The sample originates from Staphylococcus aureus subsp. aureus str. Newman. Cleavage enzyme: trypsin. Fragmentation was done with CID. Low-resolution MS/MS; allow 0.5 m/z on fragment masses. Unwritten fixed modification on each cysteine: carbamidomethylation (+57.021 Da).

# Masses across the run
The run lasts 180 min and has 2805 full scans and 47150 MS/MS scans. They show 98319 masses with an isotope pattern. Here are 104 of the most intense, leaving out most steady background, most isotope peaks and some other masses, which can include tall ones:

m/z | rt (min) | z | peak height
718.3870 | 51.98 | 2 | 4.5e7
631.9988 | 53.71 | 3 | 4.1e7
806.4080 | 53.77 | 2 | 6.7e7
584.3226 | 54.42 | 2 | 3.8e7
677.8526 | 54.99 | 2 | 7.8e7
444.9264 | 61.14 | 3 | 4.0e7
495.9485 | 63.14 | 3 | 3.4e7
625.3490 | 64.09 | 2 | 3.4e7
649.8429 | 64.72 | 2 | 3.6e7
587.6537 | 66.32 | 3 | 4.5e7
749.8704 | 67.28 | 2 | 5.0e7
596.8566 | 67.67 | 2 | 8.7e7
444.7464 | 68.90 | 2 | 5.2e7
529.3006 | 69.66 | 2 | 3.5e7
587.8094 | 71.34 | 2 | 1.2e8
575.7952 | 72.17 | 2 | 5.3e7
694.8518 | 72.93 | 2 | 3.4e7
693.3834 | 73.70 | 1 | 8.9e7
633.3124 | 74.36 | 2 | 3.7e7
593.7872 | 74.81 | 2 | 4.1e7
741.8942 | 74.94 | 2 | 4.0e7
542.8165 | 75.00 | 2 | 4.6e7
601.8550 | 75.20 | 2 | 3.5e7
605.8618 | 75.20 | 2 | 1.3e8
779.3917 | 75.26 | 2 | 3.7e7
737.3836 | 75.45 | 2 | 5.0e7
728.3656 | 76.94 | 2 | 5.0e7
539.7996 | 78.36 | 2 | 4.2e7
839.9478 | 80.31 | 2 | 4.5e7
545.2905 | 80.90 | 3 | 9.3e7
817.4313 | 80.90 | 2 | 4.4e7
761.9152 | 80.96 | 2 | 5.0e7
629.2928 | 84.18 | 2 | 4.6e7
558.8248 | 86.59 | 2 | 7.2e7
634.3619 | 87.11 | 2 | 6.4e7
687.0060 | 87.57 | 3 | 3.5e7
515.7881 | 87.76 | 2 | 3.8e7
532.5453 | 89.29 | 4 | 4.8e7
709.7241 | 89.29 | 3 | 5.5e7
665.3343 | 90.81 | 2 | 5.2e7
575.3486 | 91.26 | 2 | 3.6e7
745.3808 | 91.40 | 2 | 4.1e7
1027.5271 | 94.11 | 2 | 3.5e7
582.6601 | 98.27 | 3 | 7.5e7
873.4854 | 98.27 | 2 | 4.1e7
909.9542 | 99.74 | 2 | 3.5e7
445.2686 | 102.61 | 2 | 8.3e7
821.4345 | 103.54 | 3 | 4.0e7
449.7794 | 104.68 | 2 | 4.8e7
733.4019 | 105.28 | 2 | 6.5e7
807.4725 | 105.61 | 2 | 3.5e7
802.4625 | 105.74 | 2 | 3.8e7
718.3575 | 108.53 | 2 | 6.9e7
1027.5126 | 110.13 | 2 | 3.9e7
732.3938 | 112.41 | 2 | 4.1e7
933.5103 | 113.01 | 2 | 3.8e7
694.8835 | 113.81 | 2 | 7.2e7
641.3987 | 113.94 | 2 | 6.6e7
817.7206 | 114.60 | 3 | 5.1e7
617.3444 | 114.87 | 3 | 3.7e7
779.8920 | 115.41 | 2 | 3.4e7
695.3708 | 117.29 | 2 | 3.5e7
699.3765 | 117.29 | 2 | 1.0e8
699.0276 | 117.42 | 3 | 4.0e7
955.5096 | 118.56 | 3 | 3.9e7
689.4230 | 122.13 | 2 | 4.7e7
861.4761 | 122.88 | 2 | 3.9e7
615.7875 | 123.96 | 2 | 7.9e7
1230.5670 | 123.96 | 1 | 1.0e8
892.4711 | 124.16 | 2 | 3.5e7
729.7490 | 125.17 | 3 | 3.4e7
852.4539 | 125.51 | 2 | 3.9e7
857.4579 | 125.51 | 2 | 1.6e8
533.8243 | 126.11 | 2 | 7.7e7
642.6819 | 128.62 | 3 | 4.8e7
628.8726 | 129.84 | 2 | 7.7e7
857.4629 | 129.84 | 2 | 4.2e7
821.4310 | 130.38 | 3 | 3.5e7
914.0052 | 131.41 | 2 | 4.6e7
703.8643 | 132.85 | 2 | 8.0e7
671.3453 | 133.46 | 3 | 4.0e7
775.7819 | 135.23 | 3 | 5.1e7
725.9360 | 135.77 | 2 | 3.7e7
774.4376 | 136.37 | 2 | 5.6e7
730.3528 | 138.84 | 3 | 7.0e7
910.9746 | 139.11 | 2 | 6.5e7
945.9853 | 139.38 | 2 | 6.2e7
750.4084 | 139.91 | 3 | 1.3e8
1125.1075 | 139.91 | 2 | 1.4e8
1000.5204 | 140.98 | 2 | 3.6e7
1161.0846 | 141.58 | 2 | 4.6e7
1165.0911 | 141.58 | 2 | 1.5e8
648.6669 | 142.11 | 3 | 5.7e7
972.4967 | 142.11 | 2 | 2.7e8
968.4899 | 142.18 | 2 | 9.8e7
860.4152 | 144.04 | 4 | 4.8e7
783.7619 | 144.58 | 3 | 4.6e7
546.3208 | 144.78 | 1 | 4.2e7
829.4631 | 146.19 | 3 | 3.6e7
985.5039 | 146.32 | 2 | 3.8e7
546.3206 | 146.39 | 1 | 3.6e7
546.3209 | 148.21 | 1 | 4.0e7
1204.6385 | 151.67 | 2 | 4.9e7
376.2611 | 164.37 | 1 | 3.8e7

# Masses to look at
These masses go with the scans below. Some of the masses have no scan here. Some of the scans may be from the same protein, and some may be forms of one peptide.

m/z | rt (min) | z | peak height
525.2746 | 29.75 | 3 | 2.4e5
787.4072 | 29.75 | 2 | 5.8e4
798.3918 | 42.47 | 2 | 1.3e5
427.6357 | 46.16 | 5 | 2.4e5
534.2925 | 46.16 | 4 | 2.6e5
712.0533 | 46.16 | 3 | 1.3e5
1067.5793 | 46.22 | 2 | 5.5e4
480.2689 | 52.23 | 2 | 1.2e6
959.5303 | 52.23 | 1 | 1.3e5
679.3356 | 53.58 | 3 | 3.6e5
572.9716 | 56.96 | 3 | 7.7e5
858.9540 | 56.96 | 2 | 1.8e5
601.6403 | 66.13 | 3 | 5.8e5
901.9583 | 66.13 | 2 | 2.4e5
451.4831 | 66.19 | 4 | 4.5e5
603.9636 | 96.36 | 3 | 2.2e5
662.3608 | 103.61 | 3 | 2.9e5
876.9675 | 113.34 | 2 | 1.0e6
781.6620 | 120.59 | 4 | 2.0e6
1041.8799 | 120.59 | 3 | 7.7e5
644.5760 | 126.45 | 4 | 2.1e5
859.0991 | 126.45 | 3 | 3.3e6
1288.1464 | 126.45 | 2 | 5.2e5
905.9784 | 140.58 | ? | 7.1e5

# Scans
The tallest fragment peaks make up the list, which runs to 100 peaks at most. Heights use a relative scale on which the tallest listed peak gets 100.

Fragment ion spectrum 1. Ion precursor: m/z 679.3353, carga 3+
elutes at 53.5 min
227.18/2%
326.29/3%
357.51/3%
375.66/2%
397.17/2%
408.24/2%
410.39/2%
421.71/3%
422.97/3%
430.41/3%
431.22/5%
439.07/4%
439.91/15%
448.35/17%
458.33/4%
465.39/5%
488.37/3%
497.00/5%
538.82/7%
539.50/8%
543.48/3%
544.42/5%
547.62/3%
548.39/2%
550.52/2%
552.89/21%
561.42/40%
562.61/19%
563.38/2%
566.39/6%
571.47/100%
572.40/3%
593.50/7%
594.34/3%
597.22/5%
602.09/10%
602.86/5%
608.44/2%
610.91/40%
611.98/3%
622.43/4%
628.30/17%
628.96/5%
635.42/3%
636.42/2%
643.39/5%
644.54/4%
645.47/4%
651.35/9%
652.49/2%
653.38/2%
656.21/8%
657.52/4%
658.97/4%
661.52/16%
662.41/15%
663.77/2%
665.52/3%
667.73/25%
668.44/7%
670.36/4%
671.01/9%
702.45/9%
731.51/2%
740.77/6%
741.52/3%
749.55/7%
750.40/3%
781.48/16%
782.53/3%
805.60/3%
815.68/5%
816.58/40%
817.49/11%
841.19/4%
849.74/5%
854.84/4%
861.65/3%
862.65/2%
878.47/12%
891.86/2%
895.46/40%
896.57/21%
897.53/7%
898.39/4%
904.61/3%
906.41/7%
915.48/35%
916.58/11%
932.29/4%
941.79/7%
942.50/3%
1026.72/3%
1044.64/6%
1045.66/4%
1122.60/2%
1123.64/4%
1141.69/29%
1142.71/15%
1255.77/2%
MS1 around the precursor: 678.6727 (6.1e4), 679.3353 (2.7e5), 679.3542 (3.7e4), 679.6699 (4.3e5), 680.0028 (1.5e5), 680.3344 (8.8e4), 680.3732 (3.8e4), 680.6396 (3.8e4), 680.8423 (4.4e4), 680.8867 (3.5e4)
Assignment: GGNHVTSQNPEVNYEALAK(+8) [99%]
Ion assignments: y10^2+ 571.47, y7 816.58, b9 895.46, b12^2+ 610.91, b11^2+ 561.42, y8 915.48, y10 1141.69, b13^2+ 667.73, b9 isotope 896.57, b9^2+ or b5-NH3 448.35, y11^2+ 628.30, b8 781.48, y10 isotope 1142.71, b9-NH3 878.47, y8 isotope 916.58, y7 isotope 817.49, b12-H2O^2+ 602.09, y6 702.45, y9 1044.64, b6 566.39, y9 isotope 1045.66, y16^2+ 904.61, b8 isotope 782.53, b7 653.38, y11 1255.77, y4 410.39

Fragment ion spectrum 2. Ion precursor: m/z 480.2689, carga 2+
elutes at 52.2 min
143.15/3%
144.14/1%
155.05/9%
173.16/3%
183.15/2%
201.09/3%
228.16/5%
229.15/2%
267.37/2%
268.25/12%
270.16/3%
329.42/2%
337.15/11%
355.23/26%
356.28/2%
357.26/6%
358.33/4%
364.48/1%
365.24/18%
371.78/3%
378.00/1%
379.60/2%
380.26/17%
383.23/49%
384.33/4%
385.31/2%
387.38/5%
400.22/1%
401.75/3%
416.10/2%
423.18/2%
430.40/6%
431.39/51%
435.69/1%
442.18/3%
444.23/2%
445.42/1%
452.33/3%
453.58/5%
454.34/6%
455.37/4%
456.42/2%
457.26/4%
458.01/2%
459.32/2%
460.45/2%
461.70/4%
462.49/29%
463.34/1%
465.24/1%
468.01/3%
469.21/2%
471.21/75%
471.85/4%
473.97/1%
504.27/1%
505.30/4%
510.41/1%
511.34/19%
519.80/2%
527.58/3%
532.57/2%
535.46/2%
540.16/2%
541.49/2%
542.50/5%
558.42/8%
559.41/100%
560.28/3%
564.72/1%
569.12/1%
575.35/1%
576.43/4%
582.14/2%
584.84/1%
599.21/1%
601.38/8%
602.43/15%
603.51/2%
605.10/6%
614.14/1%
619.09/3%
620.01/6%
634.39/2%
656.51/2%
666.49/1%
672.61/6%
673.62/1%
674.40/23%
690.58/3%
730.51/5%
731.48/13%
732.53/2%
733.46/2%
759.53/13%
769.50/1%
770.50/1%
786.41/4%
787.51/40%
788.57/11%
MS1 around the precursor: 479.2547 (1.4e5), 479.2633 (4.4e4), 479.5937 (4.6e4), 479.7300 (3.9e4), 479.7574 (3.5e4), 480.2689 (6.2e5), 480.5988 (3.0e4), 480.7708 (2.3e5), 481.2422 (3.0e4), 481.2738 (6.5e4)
Assignment: EASIQYLK(+8) [99%]
Ion assignments: y4 559.41, p-H2O^2+ 471.21, y3 431.39, b4-H2O 383.23, b7-H2O 787.51, b6-H2O 674.40, b5-H2O 511.34, y6^2+ 380.26, y6 759.53, y2 268.25, b7-H2O isotope 788.57, b4-H2O isotope 384.33, b3-H2O 270.16, a2 173.16, b2 201.09, y4 isotope 560.28

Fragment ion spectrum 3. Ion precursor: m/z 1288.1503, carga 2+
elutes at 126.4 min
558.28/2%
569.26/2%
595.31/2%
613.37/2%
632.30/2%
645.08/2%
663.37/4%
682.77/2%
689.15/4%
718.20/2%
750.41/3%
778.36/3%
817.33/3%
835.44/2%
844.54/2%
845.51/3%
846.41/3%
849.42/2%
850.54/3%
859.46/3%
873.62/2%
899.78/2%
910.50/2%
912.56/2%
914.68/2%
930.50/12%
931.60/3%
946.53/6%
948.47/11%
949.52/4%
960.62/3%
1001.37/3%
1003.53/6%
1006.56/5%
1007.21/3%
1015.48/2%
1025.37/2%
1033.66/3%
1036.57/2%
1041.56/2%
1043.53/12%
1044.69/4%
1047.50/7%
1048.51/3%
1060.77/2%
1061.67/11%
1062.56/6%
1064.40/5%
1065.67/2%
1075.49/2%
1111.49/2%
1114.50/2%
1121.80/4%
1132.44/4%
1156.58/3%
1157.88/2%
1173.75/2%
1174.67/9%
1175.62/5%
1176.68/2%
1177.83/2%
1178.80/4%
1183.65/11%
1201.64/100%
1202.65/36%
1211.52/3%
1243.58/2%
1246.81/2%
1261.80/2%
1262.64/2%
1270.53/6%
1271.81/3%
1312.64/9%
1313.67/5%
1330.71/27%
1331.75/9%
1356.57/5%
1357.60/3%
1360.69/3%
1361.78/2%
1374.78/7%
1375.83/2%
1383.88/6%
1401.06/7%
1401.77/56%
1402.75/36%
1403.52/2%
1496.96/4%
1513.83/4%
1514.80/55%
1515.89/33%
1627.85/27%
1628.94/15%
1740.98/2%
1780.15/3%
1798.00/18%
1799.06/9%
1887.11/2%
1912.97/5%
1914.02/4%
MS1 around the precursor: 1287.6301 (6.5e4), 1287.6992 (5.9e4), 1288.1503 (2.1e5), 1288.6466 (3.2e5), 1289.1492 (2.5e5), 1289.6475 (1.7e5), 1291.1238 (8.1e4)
Assignment: GYLDDVDGLIIAEPTGSGIYYAHK(+8) [99%]
Ion assignments: y11 1201.64, y13 1401.77, y14 1514.80, y11 isotope 1202.65, y13 isotope 1402.75, y14 isotope 1515.89, y12 1330.71, y15 1627.85, y17 1798.00, y15 isotope 1628.94, b9-H2O 930.50, b10-H2O 1043.53, b10 1061.67, b9 948.47, y11-H2O 1183.65, y12-H2O 1312.64, y17 isotope 1799.06, y12 isotope 1331.75, b11 1174.67, b13 1374.78, b10 isotope 1062.56, y8 946.53, y9 1003.53, y19^2+ 1006.56, b11 isotope 1175.62, y18 1912.97, b10-H2O isotope 1044.69, y18 isotope 1914.02, b6 663.37, b9 isotope 949.52, b8-H2O 817.33, b7 778.36, y7 859.46, b11-H2O 1156.58, b9-H2O isotope 931.60, a7 750.41, a10 1033.66, b8 835.44, b13 isotope 1375.83

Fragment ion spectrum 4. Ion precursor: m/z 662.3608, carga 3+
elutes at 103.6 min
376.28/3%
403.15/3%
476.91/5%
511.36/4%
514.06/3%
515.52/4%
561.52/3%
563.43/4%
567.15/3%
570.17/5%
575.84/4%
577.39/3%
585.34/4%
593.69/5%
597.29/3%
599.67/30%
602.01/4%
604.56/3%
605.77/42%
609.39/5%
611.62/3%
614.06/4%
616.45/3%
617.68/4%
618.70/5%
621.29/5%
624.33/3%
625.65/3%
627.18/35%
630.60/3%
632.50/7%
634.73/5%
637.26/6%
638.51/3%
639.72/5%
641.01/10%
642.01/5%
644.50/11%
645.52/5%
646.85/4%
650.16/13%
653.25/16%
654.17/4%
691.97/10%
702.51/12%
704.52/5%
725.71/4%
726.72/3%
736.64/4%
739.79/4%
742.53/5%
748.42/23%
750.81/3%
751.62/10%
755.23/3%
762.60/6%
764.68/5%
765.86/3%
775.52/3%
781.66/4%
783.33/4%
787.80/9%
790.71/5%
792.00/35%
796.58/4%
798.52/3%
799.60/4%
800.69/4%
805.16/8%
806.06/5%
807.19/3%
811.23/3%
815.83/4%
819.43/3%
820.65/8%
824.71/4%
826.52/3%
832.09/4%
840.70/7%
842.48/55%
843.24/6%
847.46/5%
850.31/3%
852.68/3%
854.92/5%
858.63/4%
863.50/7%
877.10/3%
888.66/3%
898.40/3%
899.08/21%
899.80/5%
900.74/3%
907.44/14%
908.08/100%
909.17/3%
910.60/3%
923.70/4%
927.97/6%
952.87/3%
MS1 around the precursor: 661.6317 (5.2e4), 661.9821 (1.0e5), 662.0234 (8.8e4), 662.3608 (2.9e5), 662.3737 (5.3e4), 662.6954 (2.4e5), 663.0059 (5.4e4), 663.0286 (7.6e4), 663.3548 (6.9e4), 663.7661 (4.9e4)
Assignment: AVMTSLNAYFK(+8)PEILNR(+10) [99%]
Ion assignments: y15^2+ 908.08, y14^2+ 842.48, y15^3+ 605.77, y13^2+ 792.00, y9^2+ 599.67, y12^2+ 748.42, y15-H2O^2+ 899.08, y11^2+ 691.97, y6 751.62, b14^2+ 787.80, b4 403.15

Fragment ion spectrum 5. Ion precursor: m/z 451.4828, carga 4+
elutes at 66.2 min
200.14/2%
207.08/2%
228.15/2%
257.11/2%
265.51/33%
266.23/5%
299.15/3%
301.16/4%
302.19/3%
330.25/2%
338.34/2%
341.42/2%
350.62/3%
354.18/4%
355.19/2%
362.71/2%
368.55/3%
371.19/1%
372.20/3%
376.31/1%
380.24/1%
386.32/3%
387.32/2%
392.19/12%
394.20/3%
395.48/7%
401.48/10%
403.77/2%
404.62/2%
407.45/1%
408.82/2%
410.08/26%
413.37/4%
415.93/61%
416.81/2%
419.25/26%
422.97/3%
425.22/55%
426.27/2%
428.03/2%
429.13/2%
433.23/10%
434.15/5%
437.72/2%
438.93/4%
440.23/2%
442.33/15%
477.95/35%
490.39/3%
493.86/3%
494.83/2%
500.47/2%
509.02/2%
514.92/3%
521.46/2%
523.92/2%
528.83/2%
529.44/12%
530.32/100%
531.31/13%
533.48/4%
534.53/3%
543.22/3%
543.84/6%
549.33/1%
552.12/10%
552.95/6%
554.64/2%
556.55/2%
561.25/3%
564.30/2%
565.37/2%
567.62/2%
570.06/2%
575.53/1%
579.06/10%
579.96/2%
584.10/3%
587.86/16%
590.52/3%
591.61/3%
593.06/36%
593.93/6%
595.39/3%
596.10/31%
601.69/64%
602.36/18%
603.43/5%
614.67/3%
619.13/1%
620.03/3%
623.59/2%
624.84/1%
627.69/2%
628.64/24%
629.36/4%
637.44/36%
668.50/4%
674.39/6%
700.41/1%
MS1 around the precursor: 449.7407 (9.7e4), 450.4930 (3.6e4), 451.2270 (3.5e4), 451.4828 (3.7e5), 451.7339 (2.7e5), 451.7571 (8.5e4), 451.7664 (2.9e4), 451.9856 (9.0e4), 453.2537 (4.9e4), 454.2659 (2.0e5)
Assignment: QQDTK(+8)HELDVAPMFK(+8) [99%]
Ion assignments: y4 530.32, b10^2+ or y5 601.69, b11^3+ 425.22, b11^2+ 637.44, b10-H2O^2+ 593.06, y12^3+ 477.95, b11-H2O^2+ 628.64, y4 isotope 531.31, y9^2+ 529.44, y3 433.23, b9^2+ 552.12, b3 372.20

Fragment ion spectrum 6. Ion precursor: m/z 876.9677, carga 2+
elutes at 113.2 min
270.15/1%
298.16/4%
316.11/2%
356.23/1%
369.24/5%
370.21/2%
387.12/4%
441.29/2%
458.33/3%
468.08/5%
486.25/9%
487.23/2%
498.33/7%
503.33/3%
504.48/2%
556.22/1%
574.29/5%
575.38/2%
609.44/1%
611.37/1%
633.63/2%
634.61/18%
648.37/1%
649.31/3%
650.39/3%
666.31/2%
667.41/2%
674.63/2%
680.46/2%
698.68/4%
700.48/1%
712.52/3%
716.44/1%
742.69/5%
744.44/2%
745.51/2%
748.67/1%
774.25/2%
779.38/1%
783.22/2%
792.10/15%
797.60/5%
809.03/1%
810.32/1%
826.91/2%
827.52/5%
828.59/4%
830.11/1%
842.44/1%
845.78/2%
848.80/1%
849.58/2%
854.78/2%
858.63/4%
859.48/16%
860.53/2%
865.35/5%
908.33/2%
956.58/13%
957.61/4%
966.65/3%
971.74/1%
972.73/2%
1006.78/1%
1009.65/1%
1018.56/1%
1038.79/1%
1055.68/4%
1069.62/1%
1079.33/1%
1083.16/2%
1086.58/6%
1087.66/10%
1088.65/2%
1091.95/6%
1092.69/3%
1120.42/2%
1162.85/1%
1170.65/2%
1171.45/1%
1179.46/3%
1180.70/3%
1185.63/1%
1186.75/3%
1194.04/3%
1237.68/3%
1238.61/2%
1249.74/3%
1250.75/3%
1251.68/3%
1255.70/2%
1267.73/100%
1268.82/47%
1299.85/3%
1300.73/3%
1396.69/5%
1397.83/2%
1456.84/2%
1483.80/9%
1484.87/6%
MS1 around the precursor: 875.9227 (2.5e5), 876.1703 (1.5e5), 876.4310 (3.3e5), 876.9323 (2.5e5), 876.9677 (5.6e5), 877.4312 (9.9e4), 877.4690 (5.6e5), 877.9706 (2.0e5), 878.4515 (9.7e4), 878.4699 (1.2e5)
Assignment: VAVSEPDVEDTISILR(+10) [99%]
Ion assignments: y11 1267.73, y11 isotope 1268.82, y11^2+ 634.61, y14^2+ 792.10, y8 956.58, b5 486.25, y13 1483.80, y4 498.33, y13 isotope 1484.87, y12 1396.69, y7 827.52, y8 isotope 957.61, y9 1055.68, y2 298.16, y11-NH3 1250.75, y11-H2O 1249.74, b12-H2O 1237.68, a5 458.33, y6 712.52, y11-NH3 isotope 1251.68, b12 1255.70, b12-H2O isotope 1238.61, b7-H2O 680.46, y12 isotope 1397.83, b5 isotope 487.23

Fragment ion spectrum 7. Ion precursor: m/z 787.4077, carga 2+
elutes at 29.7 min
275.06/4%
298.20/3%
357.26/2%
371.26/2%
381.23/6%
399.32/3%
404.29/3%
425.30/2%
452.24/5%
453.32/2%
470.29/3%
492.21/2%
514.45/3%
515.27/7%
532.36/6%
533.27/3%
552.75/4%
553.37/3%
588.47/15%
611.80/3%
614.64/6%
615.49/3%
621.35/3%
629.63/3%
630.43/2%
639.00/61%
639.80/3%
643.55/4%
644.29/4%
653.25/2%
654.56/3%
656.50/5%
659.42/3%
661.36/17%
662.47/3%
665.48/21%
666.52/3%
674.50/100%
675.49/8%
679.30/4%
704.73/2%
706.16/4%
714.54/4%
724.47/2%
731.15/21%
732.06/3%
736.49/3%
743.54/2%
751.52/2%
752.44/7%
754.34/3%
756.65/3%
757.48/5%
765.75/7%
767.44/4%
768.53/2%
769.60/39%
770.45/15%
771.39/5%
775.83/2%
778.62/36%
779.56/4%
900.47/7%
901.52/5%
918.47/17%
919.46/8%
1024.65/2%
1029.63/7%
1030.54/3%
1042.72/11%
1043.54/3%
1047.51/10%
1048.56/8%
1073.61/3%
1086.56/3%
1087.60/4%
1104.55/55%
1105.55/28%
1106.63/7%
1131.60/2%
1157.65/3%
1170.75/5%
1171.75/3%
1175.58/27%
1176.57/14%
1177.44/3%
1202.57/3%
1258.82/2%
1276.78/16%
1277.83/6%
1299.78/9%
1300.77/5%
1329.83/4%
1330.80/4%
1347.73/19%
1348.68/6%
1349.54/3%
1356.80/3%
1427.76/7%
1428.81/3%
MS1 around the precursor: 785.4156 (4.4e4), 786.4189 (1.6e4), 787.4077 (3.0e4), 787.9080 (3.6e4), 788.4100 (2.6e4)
Assignment: LLATAGEEKEQEGAK [99%]
Ion assignments: y13^2+ 674.50, y12^2+ 639.00, y10 1104.55, p-H2O^2+ 778.62, y10 isotope 1105.55, y11 1175.58, y13-H2O^2+ 665.48, y14^2+ 731.15, y13 1347.73, y6 661.36, y8 918.47, y12 1276.78, y11^2+ 588.47, y11 isotope 1176.57, b10 1042.72, y9 1047.51, b12 1299.78, y8 isotope 919.46, y8-H2O 900.47, b14 1427.76, y12 isotope 1277.83, y13 isotope 1348.68, b4-H2O 381.23, y5 532.36, b11 1170.75, b7 656.50, b5-H2O 452.24, b12 isotope 1300.77, a8 757.48, y6-NH3 644.29, b8-H2O 767.44, y10-H2O 1086.56, b13 1356.80, b5 470.29, b14 isotope 1428.81, y11-H2O 1157.65, b3 298.20, y4 404.29, y6 isotope 662.47, b10 isotope 1043.54, b11 isotope 1171.75, b4 399.32, y5 isotope 533.27, a4 371.26, b8-H2O isotope 768.53, b10-H2O 1024.65

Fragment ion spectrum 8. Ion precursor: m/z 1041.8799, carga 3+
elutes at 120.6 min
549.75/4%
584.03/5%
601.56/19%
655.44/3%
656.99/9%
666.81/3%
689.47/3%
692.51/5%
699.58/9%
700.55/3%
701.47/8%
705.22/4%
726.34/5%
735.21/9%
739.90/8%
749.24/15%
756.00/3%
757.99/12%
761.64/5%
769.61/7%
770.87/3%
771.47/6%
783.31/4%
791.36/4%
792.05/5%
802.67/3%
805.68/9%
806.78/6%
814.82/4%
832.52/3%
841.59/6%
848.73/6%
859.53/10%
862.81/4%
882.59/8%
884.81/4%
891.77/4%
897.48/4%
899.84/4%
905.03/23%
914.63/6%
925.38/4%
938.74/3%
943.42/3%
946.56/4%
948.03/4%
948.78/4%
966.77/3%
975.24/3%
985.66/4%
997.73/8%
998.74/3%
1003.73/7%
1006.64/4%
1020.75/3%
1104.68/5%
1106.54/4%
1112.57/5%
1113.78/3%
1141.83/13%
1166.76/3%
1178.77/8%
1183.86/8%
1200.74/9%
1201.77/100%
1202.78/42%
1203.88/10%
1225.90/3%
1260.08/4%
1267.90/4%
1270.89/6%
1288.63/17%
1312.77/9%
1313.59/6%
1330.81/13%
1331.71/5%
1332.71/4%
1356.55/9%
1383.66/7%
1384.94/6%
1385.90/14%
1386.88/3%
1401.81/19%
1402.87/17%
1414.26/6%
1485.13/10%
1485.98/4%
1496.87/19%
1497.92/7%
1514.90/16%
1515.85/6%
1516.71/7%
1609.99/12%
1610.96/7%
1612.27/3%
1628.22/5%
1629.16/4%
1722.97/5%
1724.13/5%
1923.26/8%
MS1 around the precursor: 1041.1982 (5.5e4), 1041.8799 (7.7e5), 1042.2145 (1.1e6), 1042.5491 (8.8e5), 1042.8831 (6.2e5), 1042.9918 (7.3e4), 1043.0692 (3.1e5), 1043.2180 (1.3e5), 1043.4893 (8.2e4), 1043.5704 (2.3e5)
Relative to scan 3, this peptide measures about 548.33 Da heavier. Shared peaks include that scan's y7, y8, y9, y11, y12, y13, y14 and y19^2+. Shifted by that mass: scan 3's b9 to 1496.87 (b14 here), b10 to 1609.99 (b15 here), b13 to 1923.26 (b18 here).
Assignment: LLADK(+8)GYLDDVDGLIIAEPTGSGIYYAHK(+8) [99%]
Ion assignments: y11 1201.77, y11 isotope 1202.78, y11^2+ 601.56, b14 1496.87, y13 1401.81, y13 isotope 1402.87, y24^2+ 1288.63, y14 1514.90, b14^2+ or y14-H2O^2+ 749.24, y12 1330.81, b15 1609.99, y14^2+ 757.99, y7 859.53, b28^2+ 1485.13, y25^2+ 1356.55, y12-H2O 1312.77, b15^2+ or y15-H2O^2+ 805.68, b8 882.59, b18 1923.26, y13^2+ 701.47, y9 1003.73, b14 isotope 1497.92, b7 769.61, y7-H2O 841.59, y12-H2O isotope 1313.59, y14 isotope 1515.85, y12 isotope 1331.71, y10 1104.68, y8 946.56, y9-H2O 985.66, y19^2+ 1006.64, y5 689.47, y6 802.67

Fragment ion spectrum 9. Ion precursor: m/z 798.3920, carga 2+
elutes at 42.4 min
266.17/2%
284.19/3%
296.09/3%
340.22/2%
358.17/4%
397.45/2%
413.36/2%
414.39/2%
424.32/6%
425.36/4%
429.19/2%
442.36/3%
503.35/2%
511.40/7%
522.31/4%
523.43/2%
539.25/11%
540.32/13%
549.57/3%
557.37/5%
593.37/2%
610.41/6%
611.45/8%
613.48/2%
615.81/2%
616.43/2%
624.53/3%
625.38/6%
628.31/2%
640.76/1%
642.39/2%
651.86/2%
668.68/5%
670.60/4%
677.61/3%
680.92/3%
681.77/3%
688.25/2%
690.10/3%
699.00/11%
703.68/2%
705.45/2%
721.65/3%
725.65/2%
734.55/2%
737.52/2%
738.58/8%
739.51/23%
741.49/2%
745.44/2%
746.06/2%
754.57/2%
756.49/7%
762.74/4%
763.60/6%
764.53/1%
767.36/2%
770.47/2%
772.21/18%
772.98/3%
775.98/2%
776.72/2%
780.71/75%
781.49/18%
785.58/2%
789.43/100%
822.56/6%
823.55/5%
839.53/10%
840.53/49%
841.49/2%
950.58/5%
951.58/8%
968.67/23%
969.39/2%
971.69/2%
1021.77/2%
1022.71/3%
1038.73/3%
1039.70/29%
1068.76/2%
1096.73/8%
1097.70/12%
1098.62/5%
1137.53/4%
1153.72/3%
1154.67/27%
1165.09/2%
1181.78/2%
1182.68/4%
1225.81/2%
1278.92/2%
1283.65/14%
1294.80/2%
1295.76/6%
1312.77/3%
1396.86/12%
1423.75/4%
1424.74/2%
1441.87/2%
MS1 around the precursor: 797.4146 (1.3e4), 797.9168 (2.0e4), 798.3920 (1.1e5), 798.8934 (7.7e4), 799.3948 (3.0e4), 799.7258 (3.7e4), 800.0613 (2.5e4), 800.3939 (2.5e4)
Assignment: QALEDAQTNNNLEK(+8) [99%]
Ion assignments: p-H2O^2+ 789.43, y7 840.53, y9 1039.70, y10 1154.67, y6 739.51, y8 968.67, y11 1283.65, b5-NH3 540.32, y12 1396.86, y12^2+ 699.00, b5-H2O 539.25, b8-H2O 839.53, y8-NH3 951.58, b6-NH3 611.45, y4 511.40, b7 756.49, b6-H2O 610.41, b12-NH3 1295.76, y7-H2O 822.56, b4-H2O 424.32, y5 625.38, b5 557.37, y8-H2O 950.58, b11-NH3 1182.68, b13-H2O 1423.75, b4 442.36, y2 284.19, b12 1312.77, y9-NH3 1022.71, b13 1441.87, y11^2+ 642.39, y3 397.45, b6 628.31, a4 414.39, y13^2+ 734.55, y7 isotope 841.49

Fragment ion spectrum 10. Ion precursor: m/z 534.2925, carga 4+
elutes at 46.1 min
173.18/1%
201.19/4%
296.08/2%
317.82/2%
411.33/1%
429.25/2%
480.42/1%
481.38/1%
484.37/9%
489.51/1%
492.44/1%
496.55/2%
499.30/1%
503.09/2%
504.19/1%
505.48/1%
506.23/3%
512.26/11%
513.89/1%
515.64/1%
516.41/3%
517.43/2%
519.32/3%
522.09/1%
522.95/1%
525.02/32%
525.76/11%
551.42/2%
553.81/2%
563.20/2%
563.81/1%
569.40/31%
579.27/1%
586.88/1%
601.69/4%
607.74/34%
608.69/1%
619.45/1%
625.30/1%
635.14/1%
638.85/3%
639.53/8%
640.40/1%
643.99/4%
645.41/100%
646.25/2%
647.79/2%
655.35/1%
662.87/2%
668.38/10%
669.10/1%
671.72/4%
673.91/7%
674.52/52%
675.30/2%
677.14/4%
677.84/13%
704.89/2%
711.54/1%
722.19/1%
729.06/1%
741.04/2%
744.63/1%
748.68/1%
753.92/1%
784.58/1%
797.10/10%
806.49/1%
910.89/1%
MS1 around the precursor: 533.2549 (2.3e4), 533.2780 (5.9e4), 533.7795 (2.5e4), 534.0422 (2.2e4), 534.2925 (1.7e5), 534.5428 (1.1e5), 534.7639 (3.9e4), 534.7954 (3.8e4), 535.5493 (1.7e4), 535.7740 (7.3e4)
Assignment: LSLDIPSNHR(+10)PVTSDK(+8)NSK(+8) [99%]
Ion assignments: y17^3+ 645.41, y18^3+ 674.52, y16^3+ or y5 607.74, y15^3+ 569.40, y14-H2O^3+ 525.76, y14^2+ 797.10, b2 201.19, b4 429.25, y9^2+ 496.55

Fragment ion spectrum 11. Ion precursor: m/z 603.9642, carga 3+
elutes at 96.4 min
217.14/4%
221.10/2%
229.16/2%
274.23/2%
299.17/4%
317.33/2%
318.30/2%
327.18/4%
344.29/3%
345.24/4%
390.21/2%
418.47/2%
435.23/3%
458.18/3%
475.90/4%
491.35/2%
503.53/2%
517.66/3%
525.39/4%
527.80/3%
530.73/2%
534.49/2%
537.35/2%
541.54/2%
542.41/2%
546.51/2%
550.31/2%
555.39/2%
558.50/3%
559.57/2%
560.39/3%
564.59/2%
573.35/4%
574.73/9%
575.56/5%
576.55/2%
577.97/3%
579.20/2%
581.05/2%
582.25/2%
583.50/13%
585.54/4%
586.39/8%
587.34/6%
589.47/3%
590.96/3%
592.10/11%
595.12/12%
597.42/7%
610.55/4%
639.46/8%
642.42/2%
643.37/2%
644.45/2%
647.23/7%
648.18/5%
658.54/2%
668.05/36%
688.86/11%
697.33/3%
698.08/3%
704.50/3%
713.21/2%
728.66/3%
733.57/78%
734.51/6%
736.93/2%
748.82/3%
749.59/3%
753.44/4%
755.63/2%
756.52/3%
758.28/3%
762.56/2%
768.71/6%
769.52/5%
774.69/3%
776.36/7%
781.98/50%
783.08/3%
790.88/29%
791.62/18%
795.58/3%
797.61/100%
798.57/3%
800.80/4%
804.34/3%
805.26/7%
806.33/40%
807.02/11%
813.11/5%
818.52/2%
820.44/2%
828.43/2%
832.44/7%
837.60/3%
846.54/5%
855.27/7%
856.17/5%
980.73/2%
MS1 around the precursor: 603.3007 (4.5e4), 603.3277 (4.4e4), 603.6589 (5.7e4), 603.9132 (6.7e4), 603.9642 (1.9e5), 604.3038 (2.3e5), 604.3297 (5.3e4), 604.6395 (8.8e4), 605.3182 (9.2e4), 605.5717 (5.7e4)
Assignment: TDGAMDAGNMLK(+8)PMLAR(+10) [99%]
Ion assignments: y15^2+ 797.61, y6 or y13^2+ 733.57, y12^2+ 668.05, y10^2+ 574.73, y5 597.42, b2 217.14, b4 345.24, b3 274.23

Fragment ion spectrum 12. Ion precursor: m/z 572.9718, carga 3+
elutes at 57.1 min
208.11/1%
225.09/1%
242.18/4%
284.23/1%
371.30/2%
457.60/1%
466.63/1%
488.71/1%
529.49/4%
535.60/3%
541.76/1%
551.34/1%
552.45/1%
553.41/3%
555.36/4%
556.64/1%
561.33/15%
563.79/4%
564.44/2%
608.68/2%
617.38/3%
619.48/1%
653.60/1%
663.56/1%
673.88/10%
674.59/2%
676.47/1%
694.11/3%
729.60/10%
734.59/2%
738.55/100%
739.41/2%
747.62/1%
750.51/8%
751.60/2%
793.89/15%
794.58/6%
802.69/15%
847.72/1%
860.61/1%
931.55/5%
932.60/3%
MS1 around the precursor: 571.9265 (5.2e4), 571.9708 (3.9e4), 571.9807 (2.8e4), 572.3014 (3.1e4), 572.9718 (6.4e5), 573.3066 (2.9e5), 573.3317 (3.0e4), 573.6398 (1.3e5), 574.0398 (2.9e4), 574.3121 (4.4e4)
Assignment: LQELQEELANEK(+8)EK(+8) [99%]
Ion assignments: y12^2+ 738.55, y13-H2O^2+ or y13-NH3^2+ 793.89, y13^2+ 802.69, y12-H2O^2+ 729.60, y11^2+ 673.88, b2 242.18, y13^3+ 535.60, y10^2+ 617.38, y9^2+ 553.41, y6 734.59

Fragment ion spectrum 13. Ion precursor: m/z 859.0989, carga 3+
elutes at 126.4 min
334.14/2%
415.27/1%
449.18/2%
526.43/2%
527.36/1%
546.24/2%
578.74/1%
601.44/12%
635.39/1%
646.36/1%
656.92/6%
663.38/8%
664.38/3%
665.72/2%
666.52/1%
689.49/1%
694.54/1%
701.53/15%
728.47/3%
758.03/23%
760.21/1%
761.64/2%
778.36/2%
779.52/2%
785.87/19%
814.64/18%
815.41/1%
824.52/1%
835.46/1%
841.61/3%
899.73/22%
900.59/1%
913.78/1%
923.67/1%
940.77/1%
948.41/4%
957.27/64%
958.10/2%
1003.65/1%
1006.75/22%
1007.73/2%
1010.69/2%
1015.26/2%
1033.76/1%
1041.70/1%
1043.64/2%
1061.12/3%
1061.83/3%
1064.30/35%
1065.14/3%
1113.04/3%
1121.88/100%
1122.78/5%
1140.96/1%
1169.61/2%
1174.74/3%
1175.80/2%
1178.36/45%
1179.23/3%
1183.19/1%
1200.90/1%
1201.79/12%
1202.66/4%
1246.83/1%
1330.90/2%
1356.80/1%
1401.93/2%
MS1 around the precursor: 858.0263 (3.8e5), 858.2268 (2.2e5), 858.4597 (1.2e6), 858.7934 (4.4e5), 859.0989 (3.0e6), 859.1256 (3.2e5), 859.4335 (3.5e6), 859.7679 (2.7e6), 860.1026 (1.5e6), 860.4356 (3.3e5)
Same neutral mass as scan 3, at another charge and at about the same time. The peaks in common include that scan's b6, b10, b11, y11, y12, y13 and y19^2+.
Assignment: GYLDDVDGLIIAEPTGSGIYYAHK(+8) [99%]
Ion assignments: y21^2+ 1121.88, y18^2+ 957.27, y22^2+ 1178.36, y20^2+ 1064.30, y14^2+ 758.03, y17^2+ 899.73, y19^2+ 1006.75, y22^3+ 785.87, y15^2+ 814.64, y13^2+ 701.53, y11^2+ 601.44, y11 1201.79, b6 663.38, y12-H2O^2+ 656.92, y11 isotope 1202.66, y7-H2O 841.61, b10 1061.83, b11 1174.74, b6 isotope 664.38, y13 1401.93, b10-H2O 1043.64, y12 1330.90, b4 449.18, b11 isotope 1175.80

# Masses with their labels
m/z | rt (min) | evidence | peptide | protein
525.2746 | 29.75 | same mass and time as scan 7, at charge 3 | LLATAGEEKEQEGAK | Probable succinyl-diaminopimelate desuccinylase (A0A0H3K9H0)
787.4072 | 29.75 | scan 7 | LLATAGEEKEQEGAK | Probable succinyl-diaminopimelate desuccinylase (A0A0H3K9H0)
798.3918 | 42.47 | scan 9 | QALEDAQTNNNLEK(+8) | clpB
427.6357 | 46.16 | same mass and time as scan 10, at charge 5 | LSLDIPSNHR(+10)PVTSDK(+8)NSK(+8) | Probable succinyl-diaminopimelate desuccinylase (A0A0H3K9H0)
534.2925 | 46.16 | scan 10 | LSLDIPSNHR(+10)PVTSDK(+8)NSK(+8) | Probable succinyl-diaminopimelate desuccinylase (A0A0H3K9H0)
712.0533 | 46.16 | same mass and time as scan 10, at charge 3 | LSLDIPSNHR(+10)PVTSDK(+8)NSK(+8) | Probable succinyl-diaminopimelate desuccinylase (A0A0H3K9H0)
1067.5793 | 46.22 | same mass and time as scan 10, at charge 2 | LSLDIPSNHR(+10)PVTSDK(+8)NSK(+8) | Probable succinyl-diaminopimelate desuccinylase (A0A0H3K9H0)
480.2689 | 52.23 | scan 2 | EASIQYLK(+8) | Probable succinyl-diaminopimelate desuccinylase (A0A0H3K9H0)
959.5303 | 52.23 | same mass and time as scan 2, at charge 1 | EASIQYLK(+8) | Probable succinyl-diaminopimelate desuccinylase (A0A0H3K9H0)
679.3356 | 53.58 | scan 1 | GGNHVTSQNPEVNYEALAK(+8) | clpB
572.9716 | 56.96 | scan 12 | LQELQEELANEK(+8)EK(+8) | clpB
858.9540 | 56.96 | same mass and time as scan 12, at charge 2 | LQELQEELANEK(+8)EK(+8) | clpB
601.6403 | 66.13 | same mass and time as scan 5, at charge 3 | QQDTK(+8)HELDVAPMFK(+8) | Probable succinyl-diaminopimelate desuccinylase (A0A0H3K9H0)
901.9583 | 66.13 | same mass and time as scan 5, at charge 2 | QQDTK(+8)HELDVAPMFK(+8) | Probable succinyl-diaminopimelate desuccinylase (A0A0H3K9H0)
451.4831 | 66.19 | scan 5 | QQDTK(+8)HELDVAPMFK(+8) | Probable succinyl-diaminopimelate desuccinylase (A0A0H3K9H0)
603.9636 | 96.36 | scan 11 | TDGAMDAGNMLK(+8)PMLAR(+10) | clpB
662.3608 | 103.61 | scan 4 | AVMTSLNAYFK(+8)PEILNR(+10) | a variant or close relative of clpB
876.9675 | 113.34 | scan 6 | VAVSEPDVEDTISILR(+10) | clpB
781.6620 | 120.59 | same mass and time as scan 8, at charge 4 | LLADK(+8)GYLDDVDGLIIAEPTGSGIYYAHK(+8) | Probable succinyl-diaminopimelate desuccinylase (A0A0H3K9H0)
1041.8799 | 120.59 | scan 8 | LLADK(+8)GYLDDVDGLIIAEPTGSGIYYAHK(+8) | Probable succinyl-diaminopimelate desuccinylase (A0A0H3K9H0)
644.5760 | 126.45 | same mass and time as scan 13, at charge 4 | GYLDDVDGLIIAEPTGSGIYYAHK(+8) | Probable succinyl-diaminopimelate desuccinylase (A0A0H3K9H0)
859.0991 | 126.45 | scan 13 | GYLDDVDGLIIAEPTGSGIYYAHK(+8) | Probable succinyl-diaminopimelate desuccinylase (A0A0H3K9H0)
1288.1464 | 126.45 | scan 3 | GYLDDVDGLIIAEPTGSGIYYAHK(+8) | Probable succinyl-diaminopimelate desuccinylase (A0A0H3K9H0)
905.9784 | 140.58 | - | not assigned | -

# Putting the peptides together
- Scans 1, 4, 6, 9, 11 and 12: 6 peptides of Chaperone protein ClpB (clpB, Q99VB5) or of its close relatives.
- Scans 2, 3, 5, 7, 8, 10 and 13: 6 peptides of Probable succinyl-diaminopimelate desuccinylase (NWMN_1929, A0A0H3K9H0). These scans cover residues 154-197, 242-256, 327-345 and 419-426 of its 428 residues.